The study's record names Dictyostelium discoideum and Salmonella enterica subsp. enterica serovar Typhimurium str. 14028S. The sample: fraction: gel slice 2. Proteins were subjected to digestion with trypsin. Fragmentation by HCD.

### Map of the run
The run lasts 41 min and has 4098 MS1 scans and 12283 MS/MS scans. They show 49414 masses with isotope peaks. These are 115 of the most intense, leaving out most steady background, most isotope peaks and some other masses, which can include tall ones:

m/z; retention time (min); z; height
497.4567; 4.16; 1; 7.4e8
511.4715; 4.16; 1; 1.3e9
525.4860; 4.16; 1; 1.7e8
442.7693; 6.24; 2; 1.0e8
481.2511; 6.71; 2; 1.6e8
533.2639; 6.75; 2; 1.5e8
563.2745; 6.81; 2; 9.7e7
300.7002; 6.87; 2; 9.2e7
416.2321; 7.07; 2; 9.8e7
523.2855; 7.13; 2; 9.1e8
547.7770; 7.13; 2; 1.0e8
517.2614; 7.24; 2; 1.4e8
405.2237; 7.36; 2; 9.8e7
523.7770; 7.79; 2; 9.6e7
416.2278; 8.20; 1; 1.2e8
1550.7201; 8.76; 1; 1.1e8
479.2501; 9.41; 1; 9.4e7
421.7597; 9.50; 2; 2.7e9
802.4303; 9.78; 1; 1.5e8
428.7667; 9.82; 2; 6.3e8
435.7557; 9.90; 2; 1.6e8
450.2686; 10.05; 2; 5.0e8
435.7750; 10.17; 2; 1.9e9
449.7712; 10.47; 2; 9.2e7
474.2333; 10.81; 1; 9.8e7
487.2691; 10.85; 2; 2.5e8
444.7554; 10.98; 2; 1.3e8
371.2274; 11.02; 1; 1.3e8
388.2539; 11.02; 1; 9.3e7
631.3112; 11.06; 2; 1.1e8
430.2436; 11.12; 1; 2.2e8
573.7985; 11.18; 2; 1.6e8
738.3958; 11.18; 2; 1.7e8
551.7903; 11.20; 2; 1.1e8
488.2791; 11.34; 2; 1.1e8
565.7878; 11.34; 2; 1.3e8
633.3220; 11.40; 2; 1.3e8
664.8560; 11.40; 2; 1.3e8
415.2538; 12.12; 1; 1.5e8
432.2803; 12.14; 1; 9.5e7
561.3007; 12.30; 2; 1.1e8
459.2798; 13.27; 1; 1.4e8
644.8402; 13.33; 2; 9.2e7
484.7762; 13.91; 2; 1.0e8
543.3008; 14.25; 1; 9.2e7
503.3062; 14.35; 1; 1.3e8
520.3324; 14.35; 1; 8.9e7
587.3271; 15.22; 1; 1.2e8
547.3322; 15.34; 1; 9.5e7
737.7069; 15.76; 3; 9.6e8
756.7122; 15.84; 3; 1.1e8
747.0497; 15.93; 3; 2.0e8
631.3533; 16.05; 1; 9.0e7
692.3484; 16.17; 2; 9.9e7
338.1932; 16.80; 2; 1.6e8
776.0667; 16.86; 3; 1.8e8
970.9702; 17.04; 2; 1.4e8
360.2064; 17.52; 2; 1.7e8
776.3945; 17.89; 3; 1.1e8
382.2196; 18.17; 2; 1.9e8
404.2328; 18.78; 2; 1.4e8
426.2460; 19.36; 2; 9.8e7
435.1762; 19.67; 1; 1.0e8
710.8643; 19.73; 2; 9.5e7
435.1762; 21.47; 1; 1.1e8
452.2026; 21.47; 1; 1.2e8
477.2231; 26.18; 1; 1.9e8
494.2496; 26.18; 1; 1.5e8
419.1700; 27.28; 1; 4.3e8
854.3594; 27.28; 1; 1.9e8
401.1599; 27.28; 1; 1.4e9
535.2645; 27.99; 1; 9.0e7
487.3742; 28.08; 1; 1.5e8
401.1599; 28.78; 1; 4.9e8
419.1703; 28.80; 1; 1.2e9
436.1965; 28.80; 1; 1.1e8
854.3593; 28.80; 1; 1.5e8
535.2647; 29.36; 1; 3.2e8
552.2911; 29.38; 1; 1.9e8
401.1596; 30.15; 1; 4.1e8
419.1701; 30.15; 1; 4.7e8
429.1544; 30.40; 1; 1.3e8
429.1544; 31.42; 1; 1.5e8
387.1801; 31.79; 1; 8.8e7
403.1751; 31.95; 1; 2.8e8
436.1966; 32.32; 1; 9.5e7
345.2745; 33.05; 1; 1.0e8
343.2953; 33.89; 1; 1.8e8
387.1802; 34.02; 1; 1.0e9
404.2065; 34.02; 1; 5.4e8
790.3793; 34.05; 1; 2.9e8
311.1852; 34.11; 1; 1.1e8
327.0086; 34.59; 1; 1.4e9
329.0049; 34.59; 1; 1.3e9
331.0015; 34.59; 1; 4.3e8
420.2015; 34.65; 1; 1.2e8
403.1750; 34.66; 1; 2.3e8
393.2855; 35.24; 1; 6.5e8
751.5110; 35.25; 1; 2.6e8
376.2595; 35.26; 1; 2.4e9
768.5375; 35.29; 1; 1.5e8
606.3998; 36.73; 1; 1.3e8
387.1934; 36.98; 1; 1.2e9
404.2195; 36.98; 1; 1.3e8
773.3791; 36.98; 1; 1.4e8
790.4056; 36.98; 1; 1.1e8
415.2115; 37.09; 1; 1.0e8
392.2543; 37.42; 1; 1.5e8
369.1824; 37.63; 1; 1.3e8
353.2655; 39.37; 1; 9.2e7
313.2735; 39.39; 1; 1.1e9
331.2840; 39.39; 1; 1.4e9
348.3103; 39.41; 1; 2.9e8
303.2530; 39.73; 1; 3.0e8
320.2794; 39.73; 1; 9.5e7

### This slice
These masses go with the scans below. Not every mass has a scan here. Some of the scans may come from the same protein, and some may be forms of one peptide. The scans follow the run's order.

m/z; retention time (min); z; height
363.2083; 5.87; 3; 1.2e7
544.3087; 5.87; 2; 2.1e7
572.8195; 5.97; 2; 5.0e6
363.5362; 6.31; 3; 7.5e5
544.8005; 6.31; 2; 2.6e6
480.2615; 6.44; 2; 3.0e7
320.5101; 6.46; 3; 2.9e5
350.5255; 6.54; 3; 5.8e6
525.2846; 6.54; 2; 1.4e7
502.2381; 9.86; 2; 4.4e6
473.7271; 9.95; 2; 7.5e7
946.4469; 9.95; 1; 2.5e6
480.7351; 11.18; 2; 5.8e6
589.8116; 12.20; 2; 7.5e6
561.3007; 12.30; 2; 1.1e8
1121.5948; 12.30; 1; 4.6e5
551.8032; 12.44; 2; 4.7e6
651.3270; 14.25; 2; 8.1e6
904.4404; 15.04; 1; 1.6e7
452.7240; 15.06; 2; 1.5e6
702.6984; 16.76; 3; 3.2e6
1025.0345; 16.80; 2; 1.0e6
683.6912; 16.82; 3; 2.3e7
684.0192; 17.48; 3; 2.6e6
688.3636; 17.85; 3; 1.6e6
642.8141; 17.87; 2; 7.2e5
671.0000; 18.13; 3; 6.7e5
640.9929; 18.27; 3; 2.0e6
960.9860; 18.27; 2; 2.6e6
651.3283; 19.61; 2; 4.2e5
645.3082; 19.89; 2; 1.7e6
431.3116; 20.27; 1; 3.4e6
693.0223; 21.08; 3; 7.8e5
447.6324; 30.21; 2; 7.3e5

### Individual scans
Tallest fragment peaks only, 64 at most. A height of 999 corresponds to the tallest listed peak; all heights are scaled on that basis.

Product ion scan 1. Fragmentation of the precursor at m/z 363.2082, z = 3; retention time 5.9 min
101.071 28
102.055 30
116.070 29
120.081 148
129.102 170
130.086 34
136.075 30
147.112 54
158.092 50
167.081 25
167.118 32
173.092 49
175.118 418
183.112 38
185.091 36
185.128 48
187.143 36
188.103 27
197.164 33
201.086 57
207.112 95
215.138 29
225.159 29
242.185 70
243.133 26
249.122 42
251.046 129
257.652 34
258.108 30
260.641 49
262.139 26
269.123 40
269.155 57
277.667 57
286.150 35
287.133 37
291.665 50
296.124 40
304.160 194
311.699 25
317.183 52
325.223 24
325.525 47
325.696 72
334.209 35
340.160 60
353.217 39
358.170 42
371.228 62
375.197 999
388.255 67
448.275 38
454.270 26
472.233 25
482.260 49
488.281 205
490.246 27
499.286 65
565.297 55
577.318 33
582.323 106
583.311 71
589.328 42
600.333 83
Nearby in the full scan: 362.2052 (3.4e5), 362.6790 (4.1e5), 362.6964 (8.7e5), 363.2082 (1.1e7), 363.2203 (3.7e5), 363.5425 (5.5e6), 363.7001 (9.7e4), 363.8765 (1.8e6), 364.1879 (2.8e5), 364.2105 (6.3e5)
Peak assignments: 175.118 is y1, 304.160 is y2, 375.197 is y3, 188.103 is y3 2+, 488.281 is y4, 589.328 is y5, 242.185 is b2, 371.228 is b3, 499.286 is b4, 600.333 is b5, 158.092 is y1-NH3, 286.150 is y2-H2O, 287.133 is y2-NH3, 358.170 is y3-NH3, 225.159 is b2-NH3, 353.217 is b3-H2O, 482.260 is b4-NH3, 582.323 is b5-H2O, 583.311 is b5-NH3, 291.665 is b5-H2O 2+, 173.092 is internal AE-CO, 185.128 is internal LA, 187.143 is internal TL-CO, 201.086 is internal AE, 215.138 is internal TL, 243.133 is internal LE, 258.108 is internal EQ, 101.071 is Imm-Q, 102.055 is Imm-E
Proposed peptides:
1. KLEQTLAER (confident, 99%)
From: Myosin-2 heavy chain (mhcA, P08799)

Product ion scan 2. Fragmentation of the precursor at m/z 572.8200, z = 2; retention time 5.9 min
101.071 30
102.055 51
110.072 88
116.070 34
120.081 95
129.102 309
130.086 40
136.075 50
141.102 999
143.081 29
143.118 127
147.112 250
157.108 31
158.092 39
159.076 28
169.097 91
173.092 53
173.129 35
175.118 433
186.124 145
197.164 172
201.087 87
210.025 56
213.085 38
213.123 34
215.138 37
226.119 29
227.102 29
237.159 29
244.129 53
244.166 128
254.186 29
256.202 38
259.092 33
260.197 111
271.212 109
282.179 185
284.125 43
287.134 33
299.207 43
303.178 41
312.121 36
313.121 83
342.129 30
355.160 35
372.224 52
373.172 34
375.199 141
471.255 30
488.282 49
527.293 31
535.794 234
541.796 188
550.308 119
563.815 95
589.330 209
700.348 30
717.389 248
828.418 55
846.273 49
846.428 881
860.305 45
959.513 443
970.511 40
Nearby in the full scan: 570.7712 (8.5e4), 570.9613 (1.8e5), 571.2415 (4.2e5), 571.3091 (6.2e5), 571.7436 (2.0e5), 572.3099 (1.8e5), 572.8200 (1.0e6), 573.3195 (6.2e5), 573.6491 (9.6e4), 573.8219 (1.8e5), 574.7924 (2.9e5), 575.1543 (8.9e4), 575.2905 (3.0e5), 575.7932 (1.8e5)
Relative to scan 1, this peptide measures about 57.02 Da heavier. Shared peaks include scan 1's y1, y3, y4 and y5. Moved by the same mass: scan 1's b2 to 299.207.
Peak assignments: 175.118 is y1, 375.199 is y3, 488.282 is y4, 589.330 is y5, 717.389 is y6, 846.428 is y7, 959.513 is y8, 186.124 is b1, 299.207 is b2, 970.511 is b8, 157.108 is y1-H2O, 158.092 is y1-NH3, 287.134 is y2-NH3, 471.255 is y4-NH3, 828.418 is y7-H2O, 282.179 is b2-NH3, 271.212 is a2, 563.815 is precursor-H2O 2+, 173.092 is internal AE-CO, 201.087 is internal AE, 215.138 is internal TL, 101.071 is Imm-Q, 102.055 is Imm-E
Proposed peptides:
1. [+57.0215]-KLEQTLAER (tentative, 60%)
2. K[+57.0215]LEQTLAER (doubtful, 30%)
The doubt is over which residue is modified.
From: Myosin-2 heavy chain (mhcA, P08799)

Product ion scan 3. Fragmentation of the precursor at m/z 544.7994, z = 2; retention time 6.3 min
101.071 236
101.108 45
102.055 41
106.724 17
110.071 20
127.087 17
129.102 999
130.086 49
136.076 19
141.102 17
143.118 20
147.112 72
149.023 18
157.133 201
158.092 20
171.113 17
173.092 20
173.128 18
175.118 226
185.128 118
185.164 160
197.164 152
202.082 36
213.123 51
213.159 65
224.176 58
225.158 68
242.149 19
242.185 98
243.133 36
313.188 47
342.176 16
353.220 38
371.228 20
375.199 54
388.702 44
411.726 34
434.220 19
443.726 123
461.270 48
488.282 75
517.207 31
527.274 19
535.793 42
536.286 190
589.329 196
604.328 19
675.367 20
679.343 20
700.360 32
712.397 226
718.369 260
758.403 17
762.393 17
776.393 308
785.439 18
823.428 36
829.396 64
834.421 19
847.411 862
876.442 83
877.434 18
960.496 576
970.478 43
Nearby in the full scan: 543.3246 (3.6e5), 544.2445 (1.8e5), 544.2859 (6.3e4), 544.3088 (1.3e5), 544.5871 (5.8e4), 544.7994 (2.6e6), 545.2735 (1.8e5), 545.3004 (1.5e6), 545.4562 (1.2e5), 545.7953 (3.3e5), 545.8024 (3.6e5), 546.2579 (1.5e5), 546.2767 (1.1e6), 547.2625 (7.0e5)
Compared with scan 1, this peptide measures about 0.98 Da heavier. The peaks in common include scan 1's b2, b3, y1, y3, y4 and y5.
Peak assignments: 175.118 is y1, 375.199 is y3, 488.282 is y4, 589.329 is y5, 718.369 is y6, 847.411 is y7, 960.496 is y8, 242.185 is b2, 371.228 is b3, 785.439 is b7, 158.092 is y1-NH3, 700.360 is y6-H2O, 829.396 is y7-H2O, 224.176 is b2-H2O, 225.158 is b2-NH3, 353.220 is b3-H2O, 101.108 is a1, 535.793 is precursor-H2O 2+, 536.286 is precursor-NH3 2+, 157.133 is internal LA-CO, 185.128 is internal LA, 243.133 is internal LE, 102.055 is Imm-E
Proposed peptides:
1. KLEQ[+0.9840]TLAER (confident, 99%)
From: Myosin-2 heavy chain (mhcA, P08799)

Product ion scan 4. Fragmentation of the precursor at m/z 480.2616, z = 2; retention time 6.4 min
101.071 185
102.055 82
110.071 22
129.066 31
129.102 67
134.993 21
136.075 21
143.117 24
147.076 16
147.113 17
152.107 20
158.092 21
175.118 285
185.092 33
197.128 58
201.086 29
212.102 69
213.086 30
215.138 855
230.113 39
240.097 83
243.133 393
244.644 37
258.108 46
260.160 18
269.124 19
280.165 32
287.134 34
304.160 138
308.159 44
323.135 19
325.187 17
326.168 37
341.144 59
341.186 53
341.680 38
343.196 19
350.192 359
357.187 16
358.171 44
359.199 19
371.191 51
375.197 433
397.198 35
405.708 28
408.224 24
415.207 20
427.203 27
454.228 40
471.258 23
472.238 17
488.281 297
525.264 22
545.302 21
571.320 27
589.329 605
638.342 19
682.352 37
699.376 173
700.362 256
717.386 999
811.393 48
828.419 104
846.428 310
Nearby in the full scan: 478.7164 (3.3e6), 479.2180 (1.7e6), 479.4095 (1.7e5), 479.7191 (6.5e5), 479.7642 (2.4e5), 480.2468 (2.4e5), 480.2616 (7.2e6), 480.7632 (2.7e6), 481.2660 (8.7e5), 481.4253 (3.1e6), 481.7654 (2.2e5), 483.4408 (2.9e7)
Against scan 1, the neutral mass is about 128.09 Da lighter. Shared peaks include that scan's y1, y2, y3, y4 and y5. Shifted by that mass: that scan's b3 to 243.133 (b2 here), b4 to 371.191 (b3 here), b5 to 472.238 (b4 here).
Peak assignments: 175.118 is y1, 304.160 is y2, 375.197 is y3, 488.281 is y4, 244.644 is y4 2+, 589.329 is y5, 717.386 is y6, 359.199 is y6 2+, 846.428 is y7, 243.133 is b2, 371.191 is b3, 472.238 is b4, 158.092 is y1-NH3, 287.134 is y2-NH3, 357.187 is y3-H2O, 358.171 is y3-NH3, 571.320 is y5-H2O, 699.376 is y6-H2O, 700.362 is y6-NH3, 350.192 is y6-H2O 2+, 828.419 is y7-H2O, 415.207 is y7-NH3 2+, 454.228 is b4-H2O, 215.138 is a2, 343.196 is a3, 471.258 is precursor-H2O 2+, 201.086 is internal AE, 212.102 is internal QT-H2O, 230.113 is internal QT, 240.097 is internal EQ-H2O, 258.108 is internal EQ, 101.071 is Imm-Q, 102.055 is Imm-E
Proposed peptides:
1. LEQTLAER (confident, 99%)
From: Myosin-2 heavy chain (mhcA, P08799)

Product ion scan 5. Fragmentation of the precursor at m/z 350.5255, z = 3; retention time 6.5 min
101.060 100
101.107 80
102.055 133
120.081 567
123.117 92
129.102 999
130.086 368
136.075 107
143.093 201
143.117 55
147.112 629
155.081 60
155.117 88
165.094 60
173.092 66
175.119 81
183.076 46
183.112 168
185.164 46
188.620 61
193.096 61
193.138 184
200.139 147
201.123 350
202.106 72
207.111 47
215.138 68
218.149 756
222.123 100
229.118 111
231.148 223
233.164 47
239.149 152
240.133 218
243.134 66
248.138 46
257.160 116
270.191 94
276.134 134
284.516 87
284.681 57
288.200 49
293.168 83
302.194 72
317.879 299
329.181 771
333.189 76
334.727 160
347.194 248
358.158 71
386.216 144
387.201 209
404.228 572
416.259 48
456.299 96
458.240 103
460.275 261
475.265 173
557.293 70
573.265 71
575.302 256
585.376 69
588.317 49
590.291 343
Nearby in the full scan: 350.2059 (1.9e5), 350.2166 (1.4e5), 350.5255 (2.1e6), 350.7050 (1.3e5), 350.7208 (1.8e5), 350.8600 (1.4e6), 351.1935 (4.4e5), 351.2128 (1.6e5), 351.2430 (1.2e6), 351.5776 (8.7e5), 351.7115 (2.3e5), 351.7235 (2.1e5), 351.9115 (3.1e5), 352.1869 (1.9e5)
Peak assignments: 147.112 is y1, 218.149 is y2, 347.194 is y3, 460.275 is y4, 575.302 is y5, 257.160 is b2, 404.228 is b3, 475.265 is b4, 590.291 is b5, 129.102 is y1-H2O, 130.086 is y1-NH3, 200.139 is y2-H2O, 201.123 is y2-NH3, 329.181 is y3-H2O, 165.094 is y3-H2O 2+, 557.293 is y5-H2O, 239.149 is b2-H2O, 240.133 is b2-NH3, 120.081 is b2-H2O 2+, 386.216 is b3-H2O, 387.201 is b3-NH3, 458.240 is b4-NH3, 573.265 is b5-NH3, 101.107 is a1, 215.138 is internal LE-CO, 229.118 is internal DL, 243.134 is internal LE, 248.138 is internal QF-CO, 276.134 is internal QF, 358.158 is internal DLE, 102.055 is Imm-E
Proposed peptides:
1. KQFADLEAK (confident, 99%)
From: Myosin-2 heavy chain (mhcA, P08799)

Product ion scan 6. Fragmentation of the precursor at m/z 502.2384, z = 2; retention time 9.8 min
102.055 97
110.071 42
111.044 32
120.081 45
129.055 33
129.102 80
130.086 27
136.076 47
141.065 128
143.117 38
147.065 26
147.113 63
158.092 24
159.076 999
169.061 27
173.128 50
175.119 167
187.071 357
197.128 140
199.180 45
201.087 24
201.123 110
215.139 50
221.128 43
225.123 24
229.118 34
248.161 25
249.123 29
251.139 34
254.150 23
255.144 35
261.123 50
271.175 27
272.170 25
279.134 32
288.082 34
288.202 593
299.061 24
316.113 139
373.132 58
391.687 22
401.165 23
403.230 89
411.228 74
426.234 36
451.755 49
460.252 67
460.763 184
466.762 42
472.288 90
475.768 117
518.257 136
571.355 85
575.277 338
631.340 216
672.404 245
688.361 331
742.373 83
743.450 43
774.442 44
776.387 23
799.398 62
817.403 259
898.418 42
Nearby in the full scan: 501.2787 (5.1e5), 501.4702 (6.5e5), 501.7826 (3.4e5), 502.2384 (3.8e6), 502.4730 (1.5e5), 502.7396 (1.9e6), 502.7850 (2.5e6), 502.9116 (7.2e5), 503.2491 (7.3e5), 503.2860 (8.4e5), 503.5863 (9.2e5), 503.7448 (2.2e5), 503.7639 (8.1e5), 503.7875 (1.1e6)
Peak assignments: 175.119 is y1, 288.202 is y2, 403.230 is y3, 575.277 is y4, 688.361 is y5, 817.403 is y6, 187.071 is b2, 316.113 is b3, 158.092 is y1-NH3, 271.175 is y2-NH3, 279.134 is y4-H2O 2+, 799.398 is y6-H2O, 169.061 is b2-H2O, 159.076 is a2, 201.087 is internal AE, 201.123 is internal DL-CO, 229.118 is internal DL, 288.082 is internal D[+57.0215]D, 401.165 is internal ID[+57.0215]D, 102.055 is Imm-E
Proposed peptides:
1. DAEID[+57.0215]DLR (doubtful, 35%)
2. DAEIDD[+57.0215]LR (doubtful, 30%)
3. DAE[+57.0215]IDDLR (doubtful, 10%)
The doubt is over which residue is modified.
From: Myosin-2 heavy chain (mhcA, P08799), if the peptide is right

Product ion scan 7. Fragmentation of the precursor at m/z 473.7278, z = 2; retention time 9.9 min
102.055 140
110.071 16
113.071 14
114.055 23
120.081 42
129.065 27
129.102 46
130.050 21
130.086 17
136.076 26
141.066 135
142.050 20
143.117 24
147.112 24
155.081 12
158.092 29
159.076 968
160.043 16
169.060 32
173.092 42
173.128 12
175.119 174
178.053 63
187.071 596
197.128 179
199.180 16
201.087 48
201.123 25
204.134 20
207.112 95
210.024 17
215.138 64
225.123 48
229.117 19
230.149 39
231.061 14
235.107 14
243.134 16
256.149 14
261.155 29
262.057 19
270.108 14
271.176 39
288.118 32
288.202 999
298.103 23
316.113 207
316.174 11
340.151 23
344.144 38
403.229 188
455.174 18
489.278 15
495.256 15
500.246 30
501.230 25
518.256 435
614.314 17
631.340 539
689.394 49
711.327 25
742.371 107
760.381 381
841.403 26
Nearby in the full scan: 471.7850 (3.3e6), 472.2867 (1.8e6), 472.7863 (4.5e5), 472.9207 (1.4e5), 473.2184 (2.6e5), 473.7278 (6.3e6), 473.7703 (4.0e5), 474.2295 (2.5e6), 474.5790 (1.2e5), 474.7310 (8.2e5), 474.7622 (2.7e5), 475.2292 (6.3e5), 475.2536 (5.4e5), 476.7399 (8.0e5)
Peak assignments: 175.119 is y1, 288.202 is y2, 403.229 is y3, 518.256 is y4, 631.340 is y5, 316.174 is y5 2+, 760.381 is y6, 187.071 is b2, 316.113 is b3, 158.092 is y1-NH3, 271.176 is y2-NH3, 500.246 is y4-H2O, 501.230 is y4-NH3, 614.314 is y5-NH3, 742.371 is y6-H2O, 169.060 is b2-H2O, 298.103 is b3-H2O, 159.076 is a2, 288.118 is a3, 173.092 is internal AE-CO, 201.087 is internal AE, 201.123 is internal ID-CO, 215.138 is internal EI-CO, 225.123 is internal EI-H2O, 229.117 is internal ID, 231.061 is internal DD, 243.134 is internal EI, 344.144 is internal IDD, 102.055 is Imm-E
Proposed peptides:
1. DAEIDDLR (confident, 99%)
From: Myosin-2 heavy chain (mhcA, P08799)

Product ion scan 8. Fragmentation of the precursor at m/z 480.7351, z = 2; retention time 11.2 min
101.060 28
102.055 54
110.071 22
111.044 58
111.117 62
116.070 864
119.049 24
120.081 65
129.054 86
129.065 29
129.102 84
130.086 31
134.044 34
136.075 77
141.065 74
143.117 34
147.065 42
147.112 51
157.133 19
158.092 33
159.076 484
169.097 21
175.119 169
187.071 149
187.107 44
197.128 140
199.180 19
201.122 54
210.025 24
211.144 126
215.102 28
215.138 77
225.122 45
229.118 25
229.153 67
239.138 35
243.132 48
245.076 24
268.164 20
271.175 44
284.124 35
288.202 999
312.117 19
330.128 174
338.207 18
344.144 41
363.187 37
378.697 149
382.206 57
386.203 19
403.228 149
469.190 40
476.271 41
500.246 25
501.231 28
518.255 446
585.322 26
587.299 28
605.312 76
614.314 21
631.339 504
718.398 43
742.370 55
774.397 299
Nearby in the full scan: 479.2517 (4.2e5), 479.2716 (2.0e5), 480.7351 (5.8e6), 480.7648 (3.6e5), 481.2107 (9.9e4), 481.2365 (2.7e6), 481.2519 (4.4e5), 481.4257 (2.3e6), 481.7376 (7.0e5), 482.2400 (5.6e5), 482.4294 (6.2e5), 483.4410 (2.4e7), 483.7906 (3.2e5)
Relative to scan 7, the neutral mass is about 14.01 Da heavier. Shared peaks include that scan's b2, y1, y2, y3, y4 and y5. Shifted by that mass: scan 7's b3 to 330.128, y6 to 774.397.
Peak assignments: 175.119 is y1, 288.202 is y2, 403.228 is y3, 518.255 is y4, 631.339 is y5, 774.397 is y6, 187.071 is b2, 330.128 is b3, 158.092 is y1-NH3, 271.175 is y2-NH3, 386.203 is y3-NH3, 500.246 is y4-H2O, 501.231 is y4-NH3, 614.314 is y5-NH3, 378.697 is y6-H2O 2+, 312.117 is b3-H2O, 159.076 is a2, 187.107 is internal AE[+14.0157]-CO, 201.122 is internal ID-CO, 215.102 is internal AE[+14.0157], 229.118 is internal ID, 344.144 is internal IDD
Proposed peptides:
1. DAE[+14.0157]IDDLR (fairly confident, 90%)
From: Myosin-2 heavy chain (mhcA, P08799)

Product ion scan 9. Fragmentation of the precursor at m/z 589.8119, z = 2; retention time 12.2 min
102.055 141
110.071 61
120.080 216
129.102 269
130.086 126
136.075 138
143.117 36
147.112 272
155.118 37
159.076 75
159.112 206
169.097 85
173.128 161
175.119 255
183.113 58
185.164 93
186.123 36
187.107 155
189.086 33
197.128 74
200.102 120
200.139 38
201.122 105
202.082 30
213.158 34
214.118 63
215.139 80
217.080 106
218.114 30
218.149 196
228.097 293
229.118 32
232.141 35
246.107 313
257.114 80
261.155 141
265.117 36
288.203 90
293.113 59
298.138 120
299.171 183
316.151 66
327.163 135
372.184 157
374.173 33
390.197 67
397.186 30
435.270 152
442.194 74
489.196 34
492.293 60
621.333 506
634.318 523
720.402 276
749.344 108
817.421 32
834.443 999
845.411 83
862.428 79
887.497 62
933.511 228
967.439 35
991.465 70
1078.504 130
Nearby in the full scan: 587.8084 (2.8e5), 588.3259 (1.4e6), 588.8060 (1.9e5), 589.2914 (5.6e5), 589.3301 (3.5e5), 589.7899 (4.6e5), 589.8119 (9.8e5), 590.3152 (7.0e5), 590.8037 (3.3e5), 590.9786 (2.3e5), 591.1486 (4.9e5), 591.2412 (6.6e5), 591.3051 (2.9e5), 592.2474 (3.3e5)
Peak assignments: 175.119 is y1, 288.203 is y2, 435.270 is y3, 621.333 is y4, 720.402 is y5, 834.443 is y6, 933.511 is y7, 246.107 is b3, 817.421 is y6-NH3, 228.097 is b3-H2O, 327.163 is b4-H2O, 442.194 is b5-NH3, 218.114 is a3, 159.076 is internal GT, 173.128 is internal TV-CO, 183.113 is internal TV-H2O, 186.123 is internal VN-CO, 201.122 is internal TV, 214.118 is internal VN, 372.184 is internal GTVN, 120.080 is Imm-F
Proposed peptides:
1. SGTVNVE[+57.0215]FIR (leaning, 75%)
From: Myosin-2 heavy chain (mhcA, P08799), if the peptide is right

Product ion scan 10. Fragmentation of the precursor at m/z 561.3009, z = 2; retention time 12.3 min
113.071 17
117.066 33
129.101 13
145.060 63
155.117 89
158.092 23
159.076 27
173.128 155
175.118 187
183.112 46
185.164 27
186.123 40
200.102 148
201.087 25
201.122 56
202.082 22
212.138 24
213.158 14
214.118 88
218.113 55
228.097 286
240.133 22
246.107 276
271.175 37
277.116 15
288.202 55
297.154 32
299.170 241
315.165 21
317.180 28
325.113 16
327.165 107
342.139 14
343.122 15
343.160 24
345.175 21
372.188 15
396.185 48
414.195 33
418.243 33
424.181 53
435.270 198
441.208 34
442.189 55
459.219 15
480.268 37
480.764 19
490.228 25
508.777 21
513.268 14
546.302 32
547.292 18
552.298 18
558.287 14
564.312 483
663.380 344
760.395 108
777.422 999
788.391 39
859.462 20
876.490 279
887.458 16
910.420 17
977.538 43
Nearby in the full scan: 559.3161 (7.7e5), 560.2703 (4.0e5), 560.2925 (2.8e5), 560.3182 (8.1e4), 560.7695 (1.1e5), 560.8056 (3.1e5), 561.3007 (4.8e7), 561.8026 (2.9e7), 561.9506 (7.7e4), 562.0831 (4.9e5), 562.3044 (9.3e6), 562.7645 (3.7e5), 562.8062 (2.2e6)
Peak assignments: 175.118 is y1, 288.202 is y2, 435.270 is y3, 564.312 is y4, 663.380 is y5, 777.422 is y6, 876.490 is y7, 977.538 is y8, 145.060 is b2, 246.107 is b3, 345.175 is b4, 459.219 is b5, 558.287 is b6, 158.092 is y1-NH3, 271.175 is y2-NH3, 418.243 is y3-NH3, 546.302 is y4-H2O, 760.395 is y6-NH3, 859.462 is y7-NH3, 480.268 is y8-H2O 2+, 480.764 is y8-NH3 2+, 508.777 is y9-H2O 2+, 228.097 is b3-H2O, 327.165 is b4-H2O, 441.208 is b5-H2O, 442.189 is b5-NH3, 117.066 is a2, 218.113 is a3, 317.180 is a4, 552.298 is precursor-H2O 2+, 159.076 is internal GT, 173.128 is internal TV-CO, 183.112 is internal TV-H2O, 186.123 is internal VN-CO, 201.122 is internal TV, 214.118 is internal VN, 277.116 is internal EF, 297.154 is internal TVN-H2O, 315.165 is internal TVN, 343.160 is internal NVE, 372.188 is internal GTVN, 490.228 is internal NVEF
Proposed peptides:
1. SGTVNVEFIR (confident, 99%)
From: Myosin-2 heavy chain (mhcA, P08799)

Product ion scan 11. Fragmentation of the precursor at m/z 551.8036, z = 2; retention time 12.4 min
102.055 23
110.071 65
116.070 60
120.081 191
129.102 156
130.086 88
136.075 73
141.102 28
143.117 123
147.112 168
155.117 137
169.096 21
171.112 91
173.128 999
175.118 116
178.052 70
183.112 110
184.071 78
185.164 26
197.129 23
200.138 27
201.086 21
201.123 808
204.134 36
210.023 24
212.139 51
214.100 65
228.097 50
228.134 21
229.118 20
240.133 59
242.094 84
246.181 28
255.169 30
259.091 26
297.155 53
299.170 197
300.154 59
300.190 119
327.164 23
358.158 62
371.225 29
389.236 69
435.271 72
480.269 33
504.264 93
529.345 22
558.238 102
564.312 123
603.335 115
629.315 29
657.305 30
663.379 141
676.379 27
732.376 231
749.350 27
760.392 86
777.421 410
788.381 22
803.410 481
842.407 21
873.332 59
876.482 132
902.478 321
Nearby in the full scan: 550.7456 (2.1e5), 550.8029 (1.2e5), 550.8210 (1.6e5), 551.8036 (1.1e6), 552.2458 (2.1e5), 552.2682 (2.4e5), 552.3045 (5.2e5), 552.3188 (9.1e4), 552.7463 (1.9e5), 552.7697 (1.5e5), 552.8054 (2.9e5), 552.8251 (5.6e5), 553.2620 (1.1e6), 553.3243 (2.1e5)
Peak assignments: 147.112 is y1, 246.181 is y2, 389.236 is y3, 504.264 is y4, 603.335 is y5, 732.376 is y6, 803.410 is y7, 902.478 is y8, 201.123 is b2, 300.190 is b3, 371.225 is b4, 129.102 is y1-H2O, 130.086 is y1-NH3, 183.112 is b2-H2O, 173.128 is a2, 143.117 is internal VA-CO, 171.112 is internal VA, 201.086 is internal AE, 229.118 is internal EV, 259.091 is internal DE[+14.0157], 300.154 is internal VAE, 358.158 is internal VDE[+14.0157], 102.055 is Imm-E
Proposed peptides:
1. SLVAEVDE[+14.0157]VK (fairly confident, 90%)
From: Myosin-2 heavy chain (mhcA, P08799)

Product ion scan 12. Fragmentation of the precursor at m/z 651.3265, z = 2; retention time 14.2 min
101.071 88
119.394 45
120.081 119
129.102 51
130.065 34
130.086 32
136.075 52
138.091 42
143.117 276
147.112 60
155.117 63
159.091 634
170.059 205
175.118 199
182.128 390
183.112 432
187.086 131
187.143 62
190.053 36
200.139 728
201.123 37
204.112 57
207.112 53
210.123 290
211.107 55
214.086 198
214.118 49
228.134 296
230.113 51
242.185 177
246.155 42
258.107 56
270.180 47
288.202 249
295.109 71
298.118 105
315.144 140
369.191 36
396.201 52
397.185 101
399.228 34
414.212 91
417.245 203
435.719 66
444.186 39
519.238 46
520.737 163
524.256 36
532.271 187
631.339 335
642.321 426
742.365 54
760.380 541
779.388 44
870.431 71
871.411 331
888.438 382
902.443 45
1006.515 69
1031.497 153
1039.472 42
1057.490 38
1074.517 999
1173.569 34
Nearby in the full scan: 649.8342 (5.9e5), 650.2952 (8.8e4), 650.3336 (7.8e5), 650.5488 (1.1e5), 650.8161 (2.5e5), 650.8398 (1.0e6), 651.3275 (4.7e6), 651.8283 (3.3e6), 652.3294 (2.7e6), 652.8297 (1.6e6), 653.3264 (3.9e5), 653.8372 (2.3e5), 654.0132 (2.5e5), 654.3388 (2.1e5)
Peak assignments: 175.118 is y1, 288.202 is y2, 417.245 is y3, 532.271 is y4, 631.339 is y5, 760.380 is y6, 888.438 is y7, 1074.517 is y8, 228.134 is b2, 414.212 is b3, 742.365 is y6-H2O, 870.431 is y7-H2O, 871.411 is y7-NH3, 435.719 is y7-H2O 2+, 1057.490 is y8-NH3, 210.123 is b2-H2O, 211.107 is b2-NH3, 396.201 is b3-H2O, 397.185 is b3-NH3, 524.256 is b4-H2O, 101.071 is a1, 200.139 is a2, 642.321 is precursor-H2O 2+, 230.113 is internal QE-CO, 258.107 is internal QE, 315.144 is internal WQ, 444.186 is internal WQE, 159.091 is Imm-W
Proposed peptides:
1. QVWQEVDELR (confident, 99%)
From: Myosin-2 heavy chain (mhcA, P08799)

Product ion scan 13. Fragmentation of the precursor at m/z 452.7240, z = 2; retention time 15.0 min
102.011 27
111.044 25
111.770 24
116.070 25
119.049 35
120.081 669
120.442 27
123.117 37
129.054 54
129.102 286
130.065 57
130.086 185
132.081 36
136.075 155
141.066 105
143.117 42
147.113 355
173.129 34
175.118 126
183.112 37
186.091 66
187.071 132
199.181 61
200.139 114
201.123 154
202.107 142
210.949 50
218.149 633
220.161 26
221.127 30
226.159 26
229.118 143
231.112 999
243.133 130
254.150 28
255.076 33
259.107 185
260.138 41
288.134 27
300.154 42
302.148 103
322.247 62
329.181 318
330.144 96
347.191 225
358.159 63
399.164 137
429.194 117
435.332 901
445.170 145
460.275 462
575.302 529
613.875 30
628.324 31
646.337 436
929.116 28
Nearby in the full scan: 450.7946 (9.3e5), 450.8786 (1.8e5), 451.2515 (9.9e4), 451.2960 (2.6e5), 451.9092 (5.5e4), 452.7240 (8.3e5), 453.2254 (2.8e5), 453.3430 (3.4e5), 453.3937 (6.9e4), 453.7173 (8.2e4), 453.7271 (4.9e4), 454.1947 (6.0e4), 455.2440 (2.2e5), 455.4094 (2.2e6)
Against scan 5, this peptide measures about 145.12 Da lighter. Recurring here: that scan's y1, y2, y3, y4 and y5. Shifted by that mass: that scan's b3 to 259.107 (b2 here), b4 to 330.144 (b3 here), b5 to 445.170 (b4 here).
Peak assignments: 147.113 is y1, 218.149 is y2, 347.191 is y3, 460.275 is y4, 575.302 is y5, 646.337 is y6, 259.107 is b2, 330.144 is b3, 445.170 is b4, 129.102 is y1-H2O, 130.086 is y1-NH3, 200.139 is y2-H2O, 201.123 is y2-NH3, 329.181 is y3-H2O, 628.324 is y6-H2O, 231.112 is a2, 302.148 is a3, 187.071 is internal AD, 229.118 is internal DL, 243.133 is internal LE, 300.154 is internal ADL, 358.159 is internal DLE, 429.194 is internal ADLE, 120.081 is Imm-F
Proposed peptides:
1. [-17.0265]-QFADLEAK (confident, 99%)
From: Myosin-2 heavy chain (mhcA, P08799)

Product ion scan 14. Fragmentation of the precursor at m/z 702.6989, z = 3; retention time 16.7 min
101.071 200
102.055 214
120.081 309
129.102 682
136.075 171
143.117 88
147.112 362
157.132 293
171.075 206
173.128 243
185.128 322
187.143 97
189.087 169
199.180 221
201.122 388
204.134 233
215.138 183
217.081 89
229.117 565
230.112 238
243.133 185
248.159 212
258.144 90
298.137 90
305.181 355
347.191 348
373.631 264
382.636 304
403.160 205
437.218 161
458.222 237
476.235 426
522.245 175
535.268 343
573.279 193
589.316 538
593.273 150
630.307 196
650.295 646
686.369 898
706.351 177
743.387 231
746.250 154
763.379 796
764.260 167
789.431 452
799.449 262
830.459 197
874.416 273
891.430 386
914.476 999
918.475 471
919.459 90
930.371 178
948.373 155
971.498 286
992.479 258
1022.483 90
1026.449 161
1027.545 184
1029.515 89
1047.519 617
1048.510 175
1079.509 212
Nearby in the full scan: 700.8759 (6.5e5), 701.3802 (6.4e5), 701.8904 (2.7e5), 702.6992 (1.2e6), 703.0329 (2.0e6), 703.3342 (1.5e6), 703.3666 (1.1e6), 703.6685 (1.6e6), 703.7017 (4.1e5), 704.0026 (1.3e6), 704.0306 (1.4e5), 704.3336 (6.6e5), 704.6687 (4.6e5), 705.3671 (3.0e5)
Peak assignments: 147.112 is y1, 248.159 is y2, 535.268 is y4, 650.295 is y5, 763.379 is y6, 891.430 is y7, 992.479 is y8, 1079.509 is y9, 573.279 is b5, 686.369 is b6, 799.449 is b7, 914.476 is b8, 1027.545 is b9, 129.102 is y1-H2O, 874.416 is y7-NH3, 437.218 is y7-H2O 2+, 458.222 is internal TQLD, 101.071 is Imm-Q, 102.055 is Imm-E
Proposed peptides:
1. KLESDIIDLSTQLDTE[+57.0215]TK (tentative, 60%)
2. KLESDIIDLSTQLDTETK[+57.0215] (doubtful, 5%)
The doubt is over which residue is modified.
From: Myosin-2 heavy chain (mhcA, P08799), if the peptide is right

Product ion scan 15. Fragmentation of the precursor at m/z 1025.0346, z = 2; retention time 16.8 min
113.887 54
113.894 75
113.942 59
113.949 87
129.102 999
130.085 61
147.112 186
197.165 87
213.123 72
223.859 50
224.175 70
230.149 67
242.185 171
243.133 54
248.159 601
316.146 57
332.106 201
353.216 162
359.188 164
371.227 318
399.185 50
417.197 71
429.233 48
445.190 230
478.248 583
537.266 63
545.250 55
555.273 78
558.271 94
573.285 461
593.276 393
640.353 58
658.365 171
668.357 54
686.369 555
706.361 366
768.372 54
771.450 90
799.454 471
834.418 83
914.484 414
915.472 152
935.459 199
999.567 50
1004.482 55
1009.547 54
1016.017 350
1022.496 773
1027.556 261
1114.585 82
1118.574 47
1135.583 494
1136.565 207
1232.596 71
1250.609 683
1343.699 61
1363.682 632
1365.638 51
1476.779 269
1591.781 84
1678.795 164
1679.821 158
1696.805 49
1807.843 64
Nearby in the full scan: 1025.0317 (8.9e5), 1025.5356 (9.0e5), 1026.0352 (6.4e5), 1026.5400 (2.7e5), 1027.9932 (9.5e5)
Peak assignments: 147.112 is y1, 248.159 is y2, 478.248 is y4, 593.276 is y5, 706.361 is y6, 834.418 is y7, 935.459 is y8, 1022.496 is y9, 1135.583 is y10, 1250.609 is y11, 1363.682 is y12, 1476.779 is y13, 1591.781 is y14, 242.185 is b2, 371.227 is b3, 573.285 is b5, 686.369 is b6, 799.454 is b7, 914.484 is b8, 1027.556 is b9, 1114.585 is b10, 1343.699 is b12, 129.102 is y1-H2O, 130.085 is y1-NH3, 230.149 is y2-H2O, 359.188 is y3-H2O, 1004.482 is y9-H2O, 1232.596 is y11-H2O, 224.175 is b2-H2O, 353.216 is b3-H2O, 555.273 is b5-H2O, 668.357 is b6-H2O, 1009.547 is b9-H2O, 999.567 is a9, 1016.017 is precursor-H2O 2+, 243.133 is internal LE, 316.146 is internal SDI, 332.106 is internal ESD, 417.197 is internal DLST, 429.233 is internal SDII, 445.190 is internal LESD
Proposed peptides:
1. KLESDIIDLSTQLDTETK (confident, 99%)
From: Myosin-2 heavy chain (mhcA, P08799)

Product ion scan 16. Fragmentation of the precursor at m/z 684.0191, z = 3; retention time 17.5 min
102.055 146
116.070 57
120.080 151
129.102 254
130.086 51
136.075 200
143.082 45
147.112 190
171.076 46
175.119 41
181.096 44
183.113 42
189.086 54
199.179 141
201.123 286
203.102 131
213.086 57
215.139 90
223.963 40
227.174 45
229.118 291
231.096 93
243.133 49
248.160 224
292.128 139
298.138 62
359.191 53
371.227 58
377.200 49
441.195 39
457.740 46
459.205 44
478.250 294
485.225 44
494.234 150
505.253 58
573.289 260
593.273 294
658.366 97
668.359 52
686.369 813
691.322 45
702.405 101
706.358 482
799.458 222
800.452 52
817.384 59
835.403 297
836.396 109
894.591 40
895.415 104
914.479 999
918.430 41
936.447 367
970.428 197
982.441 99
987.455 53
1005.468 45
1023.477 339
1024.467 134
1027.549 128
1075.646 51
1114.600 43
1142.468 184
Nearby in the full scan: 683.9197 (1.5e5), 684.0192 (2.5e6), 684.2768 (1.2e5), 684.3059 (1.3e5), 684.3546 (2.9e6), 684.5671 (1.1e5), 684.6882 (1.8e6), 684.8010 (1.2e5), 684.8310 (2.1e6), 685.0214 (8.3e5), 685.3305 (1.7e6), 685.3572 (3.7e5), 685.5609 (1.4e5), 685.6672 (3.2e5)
Against scan 15, the neutral mass is about 0.98 Da heavier. The peaks in common include that scan's b8, b9, b10, y1, y2, y4, y5 and y6. Moved by the same mass: that scan's y7 to 835.403, y8 to 936.447, y9 to 1023.477.
Peak assignments: 147.112 is y1, 248.160 is y2, 377.200 is y3, 478.250 is y4, 593.273 is y5, 706.358 is y6, 835.403 is y7, 936.447 is y8, 1023.477 is y9, 371.227 is b3, 573.289 is b5, 686.369 is b6, 799.458 is b7, 914.479 is b8, 457.740 is b8 2+, 1027.549 is b9, 1114.600 is b10, 129.102 is y1-H2O, 130.086 is y1-NH3, 116.070 is y2-NH3 2+, 359.191 is y3-H2O, 817.384 is y7-H2O, 918.430 is y8-H2O, 1005.468 is y9-H2O, 668.359 is b6-H2O, 171.076 is internal ST-H2O, 183.113 is internal LS-H2O, 189.086 is internal ST, 199.179 is internal II-CO, 201.123 is internal LS, 203.102 is internal TQ[+0.9840]-CO, 213.086 is internal TQ[+0.9840]-H2O, 215.139 is internal LE-CO, 227.174 is internal II, 229.118 is internal DI, 231.096 is internal TQ[+0.9840], 243.133 is internal LE, 459.205 is internal TQ[+0.9840]LD, 102.055 is Imm-E
Proposed peptides:
1. KLESDIIDLSTQ[+0.9840]LDTETK (confident, 99%)
From: Myosin-2 heavy chain (mhcA, P08799)

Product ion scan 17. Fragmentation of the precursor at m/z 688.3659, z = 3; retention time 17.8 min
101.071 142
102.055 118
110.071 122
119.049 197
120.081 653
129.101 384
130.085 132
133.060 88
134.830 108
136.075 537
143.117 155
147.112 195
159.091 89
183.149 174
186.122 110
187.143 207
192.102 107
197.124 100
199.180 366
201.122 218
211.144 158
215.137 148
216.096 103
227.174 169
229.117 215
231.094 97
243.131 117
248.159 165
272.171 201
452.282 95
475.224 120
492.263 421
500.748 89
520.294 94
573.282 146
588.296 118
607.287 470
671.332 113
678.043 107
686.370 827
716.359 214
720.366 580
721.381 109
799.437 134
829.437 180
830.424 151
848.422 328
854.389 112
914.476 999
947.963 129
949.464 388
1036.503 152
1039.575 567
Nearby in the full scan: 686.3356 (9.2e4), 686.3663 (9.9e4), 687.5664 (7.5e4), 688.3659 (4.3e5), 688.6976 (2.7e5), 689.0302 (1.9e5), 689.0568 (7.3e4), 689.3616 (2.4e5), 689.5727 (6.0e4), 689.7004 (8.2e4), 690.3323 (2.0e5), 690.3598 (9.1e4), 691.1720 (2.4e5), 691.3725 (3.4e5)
Relative to scan 15, the neutral mass is about 14.02 Da heavier. The peaks in common include that scan's b5, b6, b7, b8, y1 and y2. Moved by the same mass: scan 15's y4 to 492.263, y5 to 607.287, y6 to 720.366, y7 to 848.422, y8 to 949.464.
Peak assignments: 147.112 is y1, 248.159 is y2, 492.263 is y4, 607.287 is y5, 720.366 is y6, 848.422 is y7, 949.464 is y8, 1036.503 is y9, 573.282 is b5, 686.370 is b6, 799.437 is b7, 914.476 is b8, 129.101 is y1-H2O, 130.085 is y1-NH3, 830.424 is y7-H2O, 101.071 is Imm-Q, 102.055 is Imm-E
Proposed peptides:
1. KLESDIIDLSTQLDTE[+14.0157]TK (fairly confident, 90%)
From: Myosin-2 heavy chain (mhcA, P08799)

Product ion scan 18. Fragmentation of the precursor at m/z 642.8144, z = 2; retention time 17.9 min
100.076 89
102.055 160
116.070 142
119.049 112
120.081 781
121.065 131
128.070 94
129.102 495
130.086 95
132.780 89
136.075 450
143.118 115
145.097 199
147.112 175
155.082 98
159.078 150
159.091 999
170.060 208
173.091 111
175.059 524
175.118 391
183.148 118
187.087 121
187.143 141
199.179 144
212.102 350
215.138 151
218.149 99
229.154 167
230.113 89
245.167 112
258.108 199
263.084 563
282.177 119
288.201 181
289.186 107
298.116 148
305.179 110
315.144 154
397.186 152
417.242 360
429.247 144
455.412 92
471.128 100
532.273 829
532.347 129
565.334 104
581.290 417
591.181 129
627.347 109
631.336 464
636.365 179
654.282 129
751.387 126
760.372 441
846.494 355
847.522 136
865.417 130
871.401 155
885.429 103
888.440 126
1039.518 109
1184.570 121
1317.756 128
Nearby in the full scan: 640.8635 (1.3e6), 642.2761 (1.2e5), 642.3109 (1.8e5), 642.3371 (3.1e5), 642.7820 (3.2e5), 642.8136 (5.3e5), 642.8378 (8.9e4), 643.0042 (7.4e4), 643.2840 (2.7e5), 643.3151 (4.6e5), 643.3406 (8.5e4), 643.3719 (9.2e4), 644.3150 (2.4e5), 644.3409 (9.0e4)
Against scan 12, the neutral mass is about 17.02 Da lighter. Recurring here: that scan's y1, y2, y3, y4, y5, y6 and y7. Shifted by that mass: scan 12's b3 to 397.186.
Peak assignments: 175.118 is y1, 288.201 is y2, 417.242 is y3, 532.273 is y4, 631.336 is y5, 760.372 is y6, 888.440 is y7, 397.186 is b3, 654.282 is b5, 871.401 is y7-NH3, 102.055 is Imm-E, 159.091 is Imm-W
Proposed peptides:
1. [-17.0265]-QVWQEVDELR (confident, 99%)
From: Myosin-2 heavy chain (mhcA, P08799)

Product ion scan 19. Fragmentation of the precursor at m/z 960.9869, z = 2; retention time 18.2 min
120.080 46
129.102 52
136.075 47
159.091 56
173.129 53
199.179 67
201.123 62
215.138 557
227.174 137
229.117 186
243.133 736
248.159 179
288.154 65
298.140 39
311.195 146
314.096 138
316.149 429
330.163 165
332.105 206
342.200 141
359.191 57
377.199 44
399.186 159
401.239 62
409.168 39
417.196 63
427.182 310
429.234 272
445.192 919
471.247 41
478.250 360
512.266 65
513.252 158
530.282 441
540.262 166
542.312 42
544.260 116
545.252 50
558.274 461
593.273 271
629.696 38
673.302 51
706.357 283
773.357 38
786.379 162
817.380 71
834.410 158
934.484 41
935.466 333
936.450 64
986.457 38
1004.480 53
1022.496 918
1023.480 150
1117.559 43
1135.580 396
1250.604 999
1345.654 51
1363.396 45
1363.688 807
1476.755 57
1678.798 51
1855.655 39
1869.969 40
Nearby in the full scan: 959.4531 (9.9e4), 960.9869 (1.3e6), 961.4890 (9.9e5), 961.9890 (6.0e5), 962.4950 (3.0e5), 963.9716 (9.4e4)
Compared with scan 15, this peptide measures about 128.10 Da lighter. Recurring here: that scan's y6, y7, y8, y9, y10, y11, y12 and y13. Moved by the same mass: scan 15's b3 to 243.133 (b2 here), b5 to 445.192 (b4 here), b6 to 558.274 (b5 here), b8 to 786.379 (b7 here).
Peak assignments: 248.159 is y2, 377.199 is y3, 478.250 is y4, 593.273 is y5, 706.357 is y6, 834.410 is y7, 935.466 is y8, 1022.496 is y9, 1135.580 is y10, 1250.604 is y11, 1363.688 is y12, 1476.755 is y13, 243.133 is b2, 330.163 is b3, 445.192 is b4, 558.274 is b5, 786.379 is b7, 129.102 is y1-H2O, 359.191 is y3-H2O, 817.380 is y7-NH3, 1004.480 is y9-H2O, 1117.559 is y10-H2O, 427.182 is b4-H2O, 540.262 is b5-H2O, 215.138 is a2, 417.196 is a4, 530.282 is a5, 173.129 is internal LS-CO, 199.179 is internal II-CO, 201.123 is internal LS, 227.174 is internal II, 229.117 is internal DI, 298.140 is internal SDI-H2O, 314.096 is internal ESD-H2O, 316.149 is internal SDI, 332.105 is internal ESD, 342.200 is internal DII, 429.234 is internal SDII
Proposed peptides:
1. LESDIIDLSTQLDTETK (confident, 99%)
From: Myosin-2 heavy chain (mhcA, P08799)

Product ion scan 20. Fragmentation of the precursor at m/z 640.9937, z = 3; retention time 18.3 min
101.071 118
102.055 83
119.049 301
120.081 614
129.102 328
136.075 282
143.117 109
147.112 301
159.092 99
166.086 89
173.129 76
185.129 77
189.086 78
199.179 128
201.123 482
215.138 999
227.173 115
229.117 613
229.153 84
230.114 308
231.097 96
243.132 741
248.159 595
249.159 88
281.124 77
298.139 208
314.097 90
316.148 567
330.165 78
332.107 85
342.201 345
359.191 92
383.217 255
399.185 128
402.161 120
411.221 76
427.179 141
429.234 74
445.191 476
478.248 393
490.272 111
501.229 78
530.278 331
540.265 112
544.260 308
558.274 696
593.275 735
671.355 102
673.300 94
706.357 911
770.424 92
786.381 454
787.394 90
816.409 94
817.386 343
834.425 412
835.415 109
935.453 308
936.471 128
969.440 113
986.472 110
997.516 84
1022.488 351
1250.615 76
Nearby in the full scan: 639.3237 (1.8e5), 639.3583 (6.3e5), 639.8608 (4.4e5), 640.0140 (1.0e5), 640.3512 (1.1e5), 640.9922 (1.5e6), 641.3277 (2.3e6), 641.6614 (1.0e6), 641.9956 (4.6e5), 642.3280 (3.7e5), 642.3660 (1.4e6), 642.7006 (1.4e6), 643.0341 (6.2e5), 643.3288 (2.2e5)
The same neutral mass as scan 19, at another charge and at about the same time. Shared peaks include that scan's b5, b7, y2, y4, y5, y6, y9 and y11.
Peak assignments: 147.112 is y1, 248.159 is y2, 478.248 is y4, 593.275 is y5, 706.357 is y6, 1022.488 is y9, 1250.615 is y11, 243.132 is b2, 330.165 is b3, 445.191 is b4, 558.274 is b5, 671.355 is b6, 786.381 is b7, 129.102 is y1-H2O, 359.191 is y3-H2O, 816.409 is y7-H2O, 817.386 is y7-NH3, 787.394 is y14-H2O 2+, 427.179 is b4-H2O, 540.265 is b5-H2O, 215.138 is a2, 530.278 is a5, 173.129 is internal LS-CO, 189.086 is internal ST, 199.179 is internal II-CO, 201.123 is internal LS, 227.173 is internal II, 229.117 is internal DI, 230.114 is internal TQ, 231.097 is internal TE, 298.139 is internal SDI-H2O, 314.097 is internal ESD-H2O, 316.148 is internal SDI, 332.107 is internal ESD, 342.201 is internal DII, 429.234 is internal SDII, 101.071 is Imm-Q, 102.055 is Imm-E
Proposed peptides:
1. LESDIIDLSTQLDTETK (confident, 99%)
From: Myosin-2 heavy chain (mhcA, P08799)

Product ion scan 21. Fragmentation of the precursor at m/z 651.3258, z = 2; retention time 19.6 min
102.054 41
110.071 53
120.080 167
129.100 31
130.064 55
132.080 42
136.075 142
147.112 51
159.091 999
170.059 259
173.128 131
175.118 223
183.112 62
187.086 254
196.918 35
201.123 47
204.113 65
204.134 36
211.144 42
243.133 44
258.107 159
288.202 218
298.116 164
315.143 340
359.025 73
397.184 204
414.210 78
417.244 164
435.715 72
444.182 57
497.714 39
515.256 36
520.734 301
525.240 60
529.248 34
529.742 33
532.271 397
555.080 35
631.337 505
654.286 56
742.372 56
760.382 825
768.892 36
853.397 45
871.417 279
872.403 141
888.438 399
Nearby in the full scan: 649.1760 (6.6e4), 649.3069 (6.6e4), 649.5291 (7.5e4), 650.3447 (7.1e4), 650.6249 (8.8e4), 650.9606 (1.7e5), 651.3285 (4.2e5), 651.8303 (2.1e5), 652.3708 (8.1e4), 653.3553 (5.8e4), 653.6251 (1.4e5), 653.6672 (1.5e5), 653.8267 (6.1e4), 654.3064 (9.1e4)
The same precursor as scan 12, but 5 min later. Shared peaks include scan 12's b3, y1, y2, y3, y4, y5, y6 and y7.
Peak assignments: 175.118 is y1, 288.202 is y2, 417.244 is y3, 532.271 is y4, 631.337 is y5, 760.382 is y6, 888.438 is y7, 414.210 is b3, 742.372 is y6-H2O, 871.417 is y7-NH3, 435.715 is y7-H2O 2+, 529.248 is y8-NH3 2+, 397.184 is b3-NH3, 525.240 is b4-NH3, 654.286 is b5-NH3, 243.133 is internal EL, 258.107 is internal QE, 315.143 is internal WQ, 444.182 is internal WQE, 102.054 is Imm-E, 159.091 is Imm-W
Proposed peptides:
1. QVWQEVDELR (fairly confident, 95%)
From: Myosin-2 heavy chain (mhcA, P08799)

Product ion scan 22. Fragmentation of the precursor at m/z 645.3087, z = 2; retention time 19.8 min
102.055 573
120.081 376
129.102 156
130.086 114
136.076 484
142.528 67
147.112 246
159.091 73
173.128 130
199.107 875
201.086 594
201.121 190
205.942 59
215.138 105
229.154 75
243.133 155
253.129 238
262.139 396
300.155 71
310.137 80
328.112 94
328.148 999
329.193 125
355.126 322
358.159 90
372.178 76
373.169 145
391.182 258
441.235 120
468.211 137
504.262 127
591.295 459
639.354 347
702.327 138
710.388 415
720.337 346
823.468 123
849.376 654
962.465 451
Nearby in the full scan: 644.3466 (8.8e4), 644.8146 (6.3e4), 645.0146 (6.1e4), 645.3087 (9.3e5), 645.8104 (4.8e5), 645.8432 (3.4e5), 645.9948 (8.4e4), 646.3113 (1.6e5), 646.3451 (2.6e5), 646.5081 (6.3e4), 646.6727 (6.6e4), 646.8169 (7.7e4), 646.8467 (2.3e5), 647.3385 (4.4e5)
Peak assignments: 147.112 is y1, 262.139 is y2, 391.182 is y3, 504.262 is y4, 591.295 is y5, 720.337 is y6, 849.376 is y7, 962.465 is y8, 199.107 is b2, 328.148 is b3, 441.235 is b4, 129.102 is y1-H2O, 130.086 is y1-NH3, 373.169 is y3-H2O, 702.327 is y6-H2O, 310.137 is b3-H2O, 300.155 is a3, 173.128 is internal SL-CO, 201.086 is internal AE, 201.121 is internal SL, 215.138 is internal EL-CO, 243.133 is internal EL, 358.159 is internal LED, 372.178 is internal ELE, 102.055 is Imm-E
Proposed peptides:
1. [+27.9949]-VAELEESLEDK (fairly confident, 90%)
From: Myosin-2 heavy chain (mhcA, P08799)

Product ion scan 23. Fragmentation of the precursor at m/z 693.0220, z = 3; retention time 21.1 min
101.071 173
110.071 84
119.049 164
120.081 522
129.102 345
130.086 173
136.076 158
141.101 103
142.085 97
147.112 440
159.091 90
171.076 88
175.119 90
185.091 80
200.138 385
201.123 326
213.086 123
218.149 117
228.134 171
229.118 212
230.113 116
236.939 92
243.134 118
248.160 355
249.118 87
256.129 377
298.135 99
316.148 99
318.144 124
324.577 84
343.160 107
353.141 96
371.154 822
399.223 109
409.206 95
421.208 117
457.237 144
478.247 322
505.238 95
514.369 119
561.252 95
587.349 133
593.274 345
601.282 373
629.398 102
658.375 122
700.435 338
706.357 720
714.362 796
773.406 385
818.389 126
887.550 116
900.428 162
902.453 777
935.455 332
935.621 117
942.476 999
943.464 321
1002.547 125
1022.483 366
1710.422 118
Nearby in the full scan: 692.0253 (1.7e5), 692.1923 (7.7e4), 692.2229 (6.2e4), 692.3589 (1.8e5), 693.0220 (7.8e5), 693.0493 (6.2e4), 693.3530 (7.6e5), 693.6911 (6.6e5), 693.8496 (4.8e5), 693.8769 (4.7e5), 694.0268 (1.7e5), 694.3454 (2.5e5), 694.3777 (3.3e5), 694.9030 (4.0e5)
Against scan 15, this peptide measures about 27.99 Da heavier. Recurring here: that scan's y1, y2, y4, y5, y6, y8 and y9. Moved by the same mass: that scan's b3 to 399.223, b5 to 601.282, b6 to 714.362, b8 to 942.476.
Peak assignments: 147.112 is y1, 248.160 is y2, 478.247 is y4, 593.274 is y5, 706.357 is y6, 935.455 is y8, 1022.483 is y9, 399.223 is b3, 601.282 is b5, 714.362 is b6, 942.476 is b8, 130.086 is y1-NH3, 409.206 is y7-NH3 2+, 129.102 is a1, 298.135 is internal SDI-H2O, 316.148 is internal SDI, 101.071 is Imm-Q
Proposed peptides:
1. [+27.9949]-KLESDIIDLSTQLDTETK (leaning, 65%)
2. KLES[+27.9949]DIIDLSTQLDTETK (doubtful, 10%)
3. K[+27.9949]LESDIIDLSTQLDTETK (doubtful, 5%)
The doubt is over which residue is modified.
From: Myosin-2 heavy chain (mhcA, P08799), if the peptide is right

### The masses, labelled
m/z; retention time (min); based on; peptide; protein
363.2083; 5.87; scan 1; KLEQTLAER; mhcA
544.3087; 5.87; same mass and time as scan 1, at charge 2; KLEQTLAER; mhcA
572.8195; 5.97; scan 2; [+57.0215]-KLEQTLAER (site uncertain); mhcA
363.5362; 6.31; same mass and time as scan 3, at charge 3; KLEQ[+0.9840]TLAER; mhcA
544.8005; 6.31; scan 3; KLEQ[+0.9840]TLAER; mhcA
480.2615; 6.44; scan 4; LEQTLAER; mhcA
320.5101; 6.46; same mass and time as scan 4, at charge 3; LEQTLAER; mhcA
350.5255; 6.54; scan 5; KQFADLEAK; mhcA
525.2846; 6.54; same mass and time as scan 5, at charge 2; KQFADLEAK; mhcA
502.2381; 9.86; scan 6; DAEID[+57.0215]DLR (only a guess); mhcA, if the peptide is right
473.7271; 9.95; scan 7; DAEIDDLR; mhcA
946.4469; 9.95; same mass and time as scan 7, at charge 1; DAEIDDLR; mhcA
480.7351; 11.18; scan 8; DAE[+14.0157]IDDLR; mhcA
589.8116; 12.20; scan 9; SGTVNVE[+57.0215]FIR (uncertain); mhcA, if the peptide is right
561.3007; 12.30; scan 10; SGTVNVEFIR; mhcA
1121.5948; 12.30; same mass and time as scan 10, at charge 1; SGTVNVEFIR; mhcA
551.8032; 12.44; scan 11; SLVAEVDE[+14.0157]VK; mhcA
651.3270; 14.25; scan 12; QVWQEVDELR; mhcA
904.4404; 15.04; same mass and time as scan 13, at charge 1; [-17.0265]-QFADLEAK; mhcA
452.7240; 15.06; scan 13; [-17.0265]-QFADLEAK; mhcA
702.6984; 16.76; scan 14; KLESDIIDLSTQLDTE[+57.0215]TK (uncertain); mhcA, if the peptide is right
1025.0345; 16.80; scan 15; KLESDIIDLSTQLDTETK; mhcA
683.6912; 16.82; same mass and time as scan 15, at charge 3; KLESDIIDLSTQLDTETK; mhcA
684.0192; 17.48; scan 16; KLESDIIDLSTQ[+0.9840]LDTETK; mhcA
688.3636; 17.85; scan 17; KLESDIIDLSTQLDTE[+14.0157]TK; mhcA
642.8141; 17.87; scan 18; [-17.0265]-QVWQEVDELR; mhcA
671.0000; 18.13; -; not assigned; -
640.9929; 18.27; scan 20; LESDIIDLSTQLDTETK; mhcA
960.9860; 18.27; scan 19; LESDIIDLSTQLDTETK; mhcA
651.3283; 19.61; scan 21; QVWQEVDELR; mhcA
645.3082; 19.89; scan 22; [+27.9949]-VAELEESLEDK; mhcA
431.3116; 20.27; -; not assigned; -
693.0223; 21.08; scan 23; [+27.9949]-KLESDIIDLSTQLDTETK (uncertain); mhcA, if the peptide is right
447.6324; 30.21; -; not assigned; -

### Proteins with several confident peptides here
- Scans 1, 2, 3, 4, 5, 7, 8, 10, 11, 12, 13, 15, 16, 17, 18, 19, 20, 21 and 22: 11 peptides of Myosin-2 heavy chain (mhcA, P08799). These scans cover residues 1516-1536, 1539-1546, 1568-1576, 1593-1610, 1621-1629, 1647-1656 and 1675-1684 of its 2116 residues. Scans 6, 9, 14 and 23 may belong here too.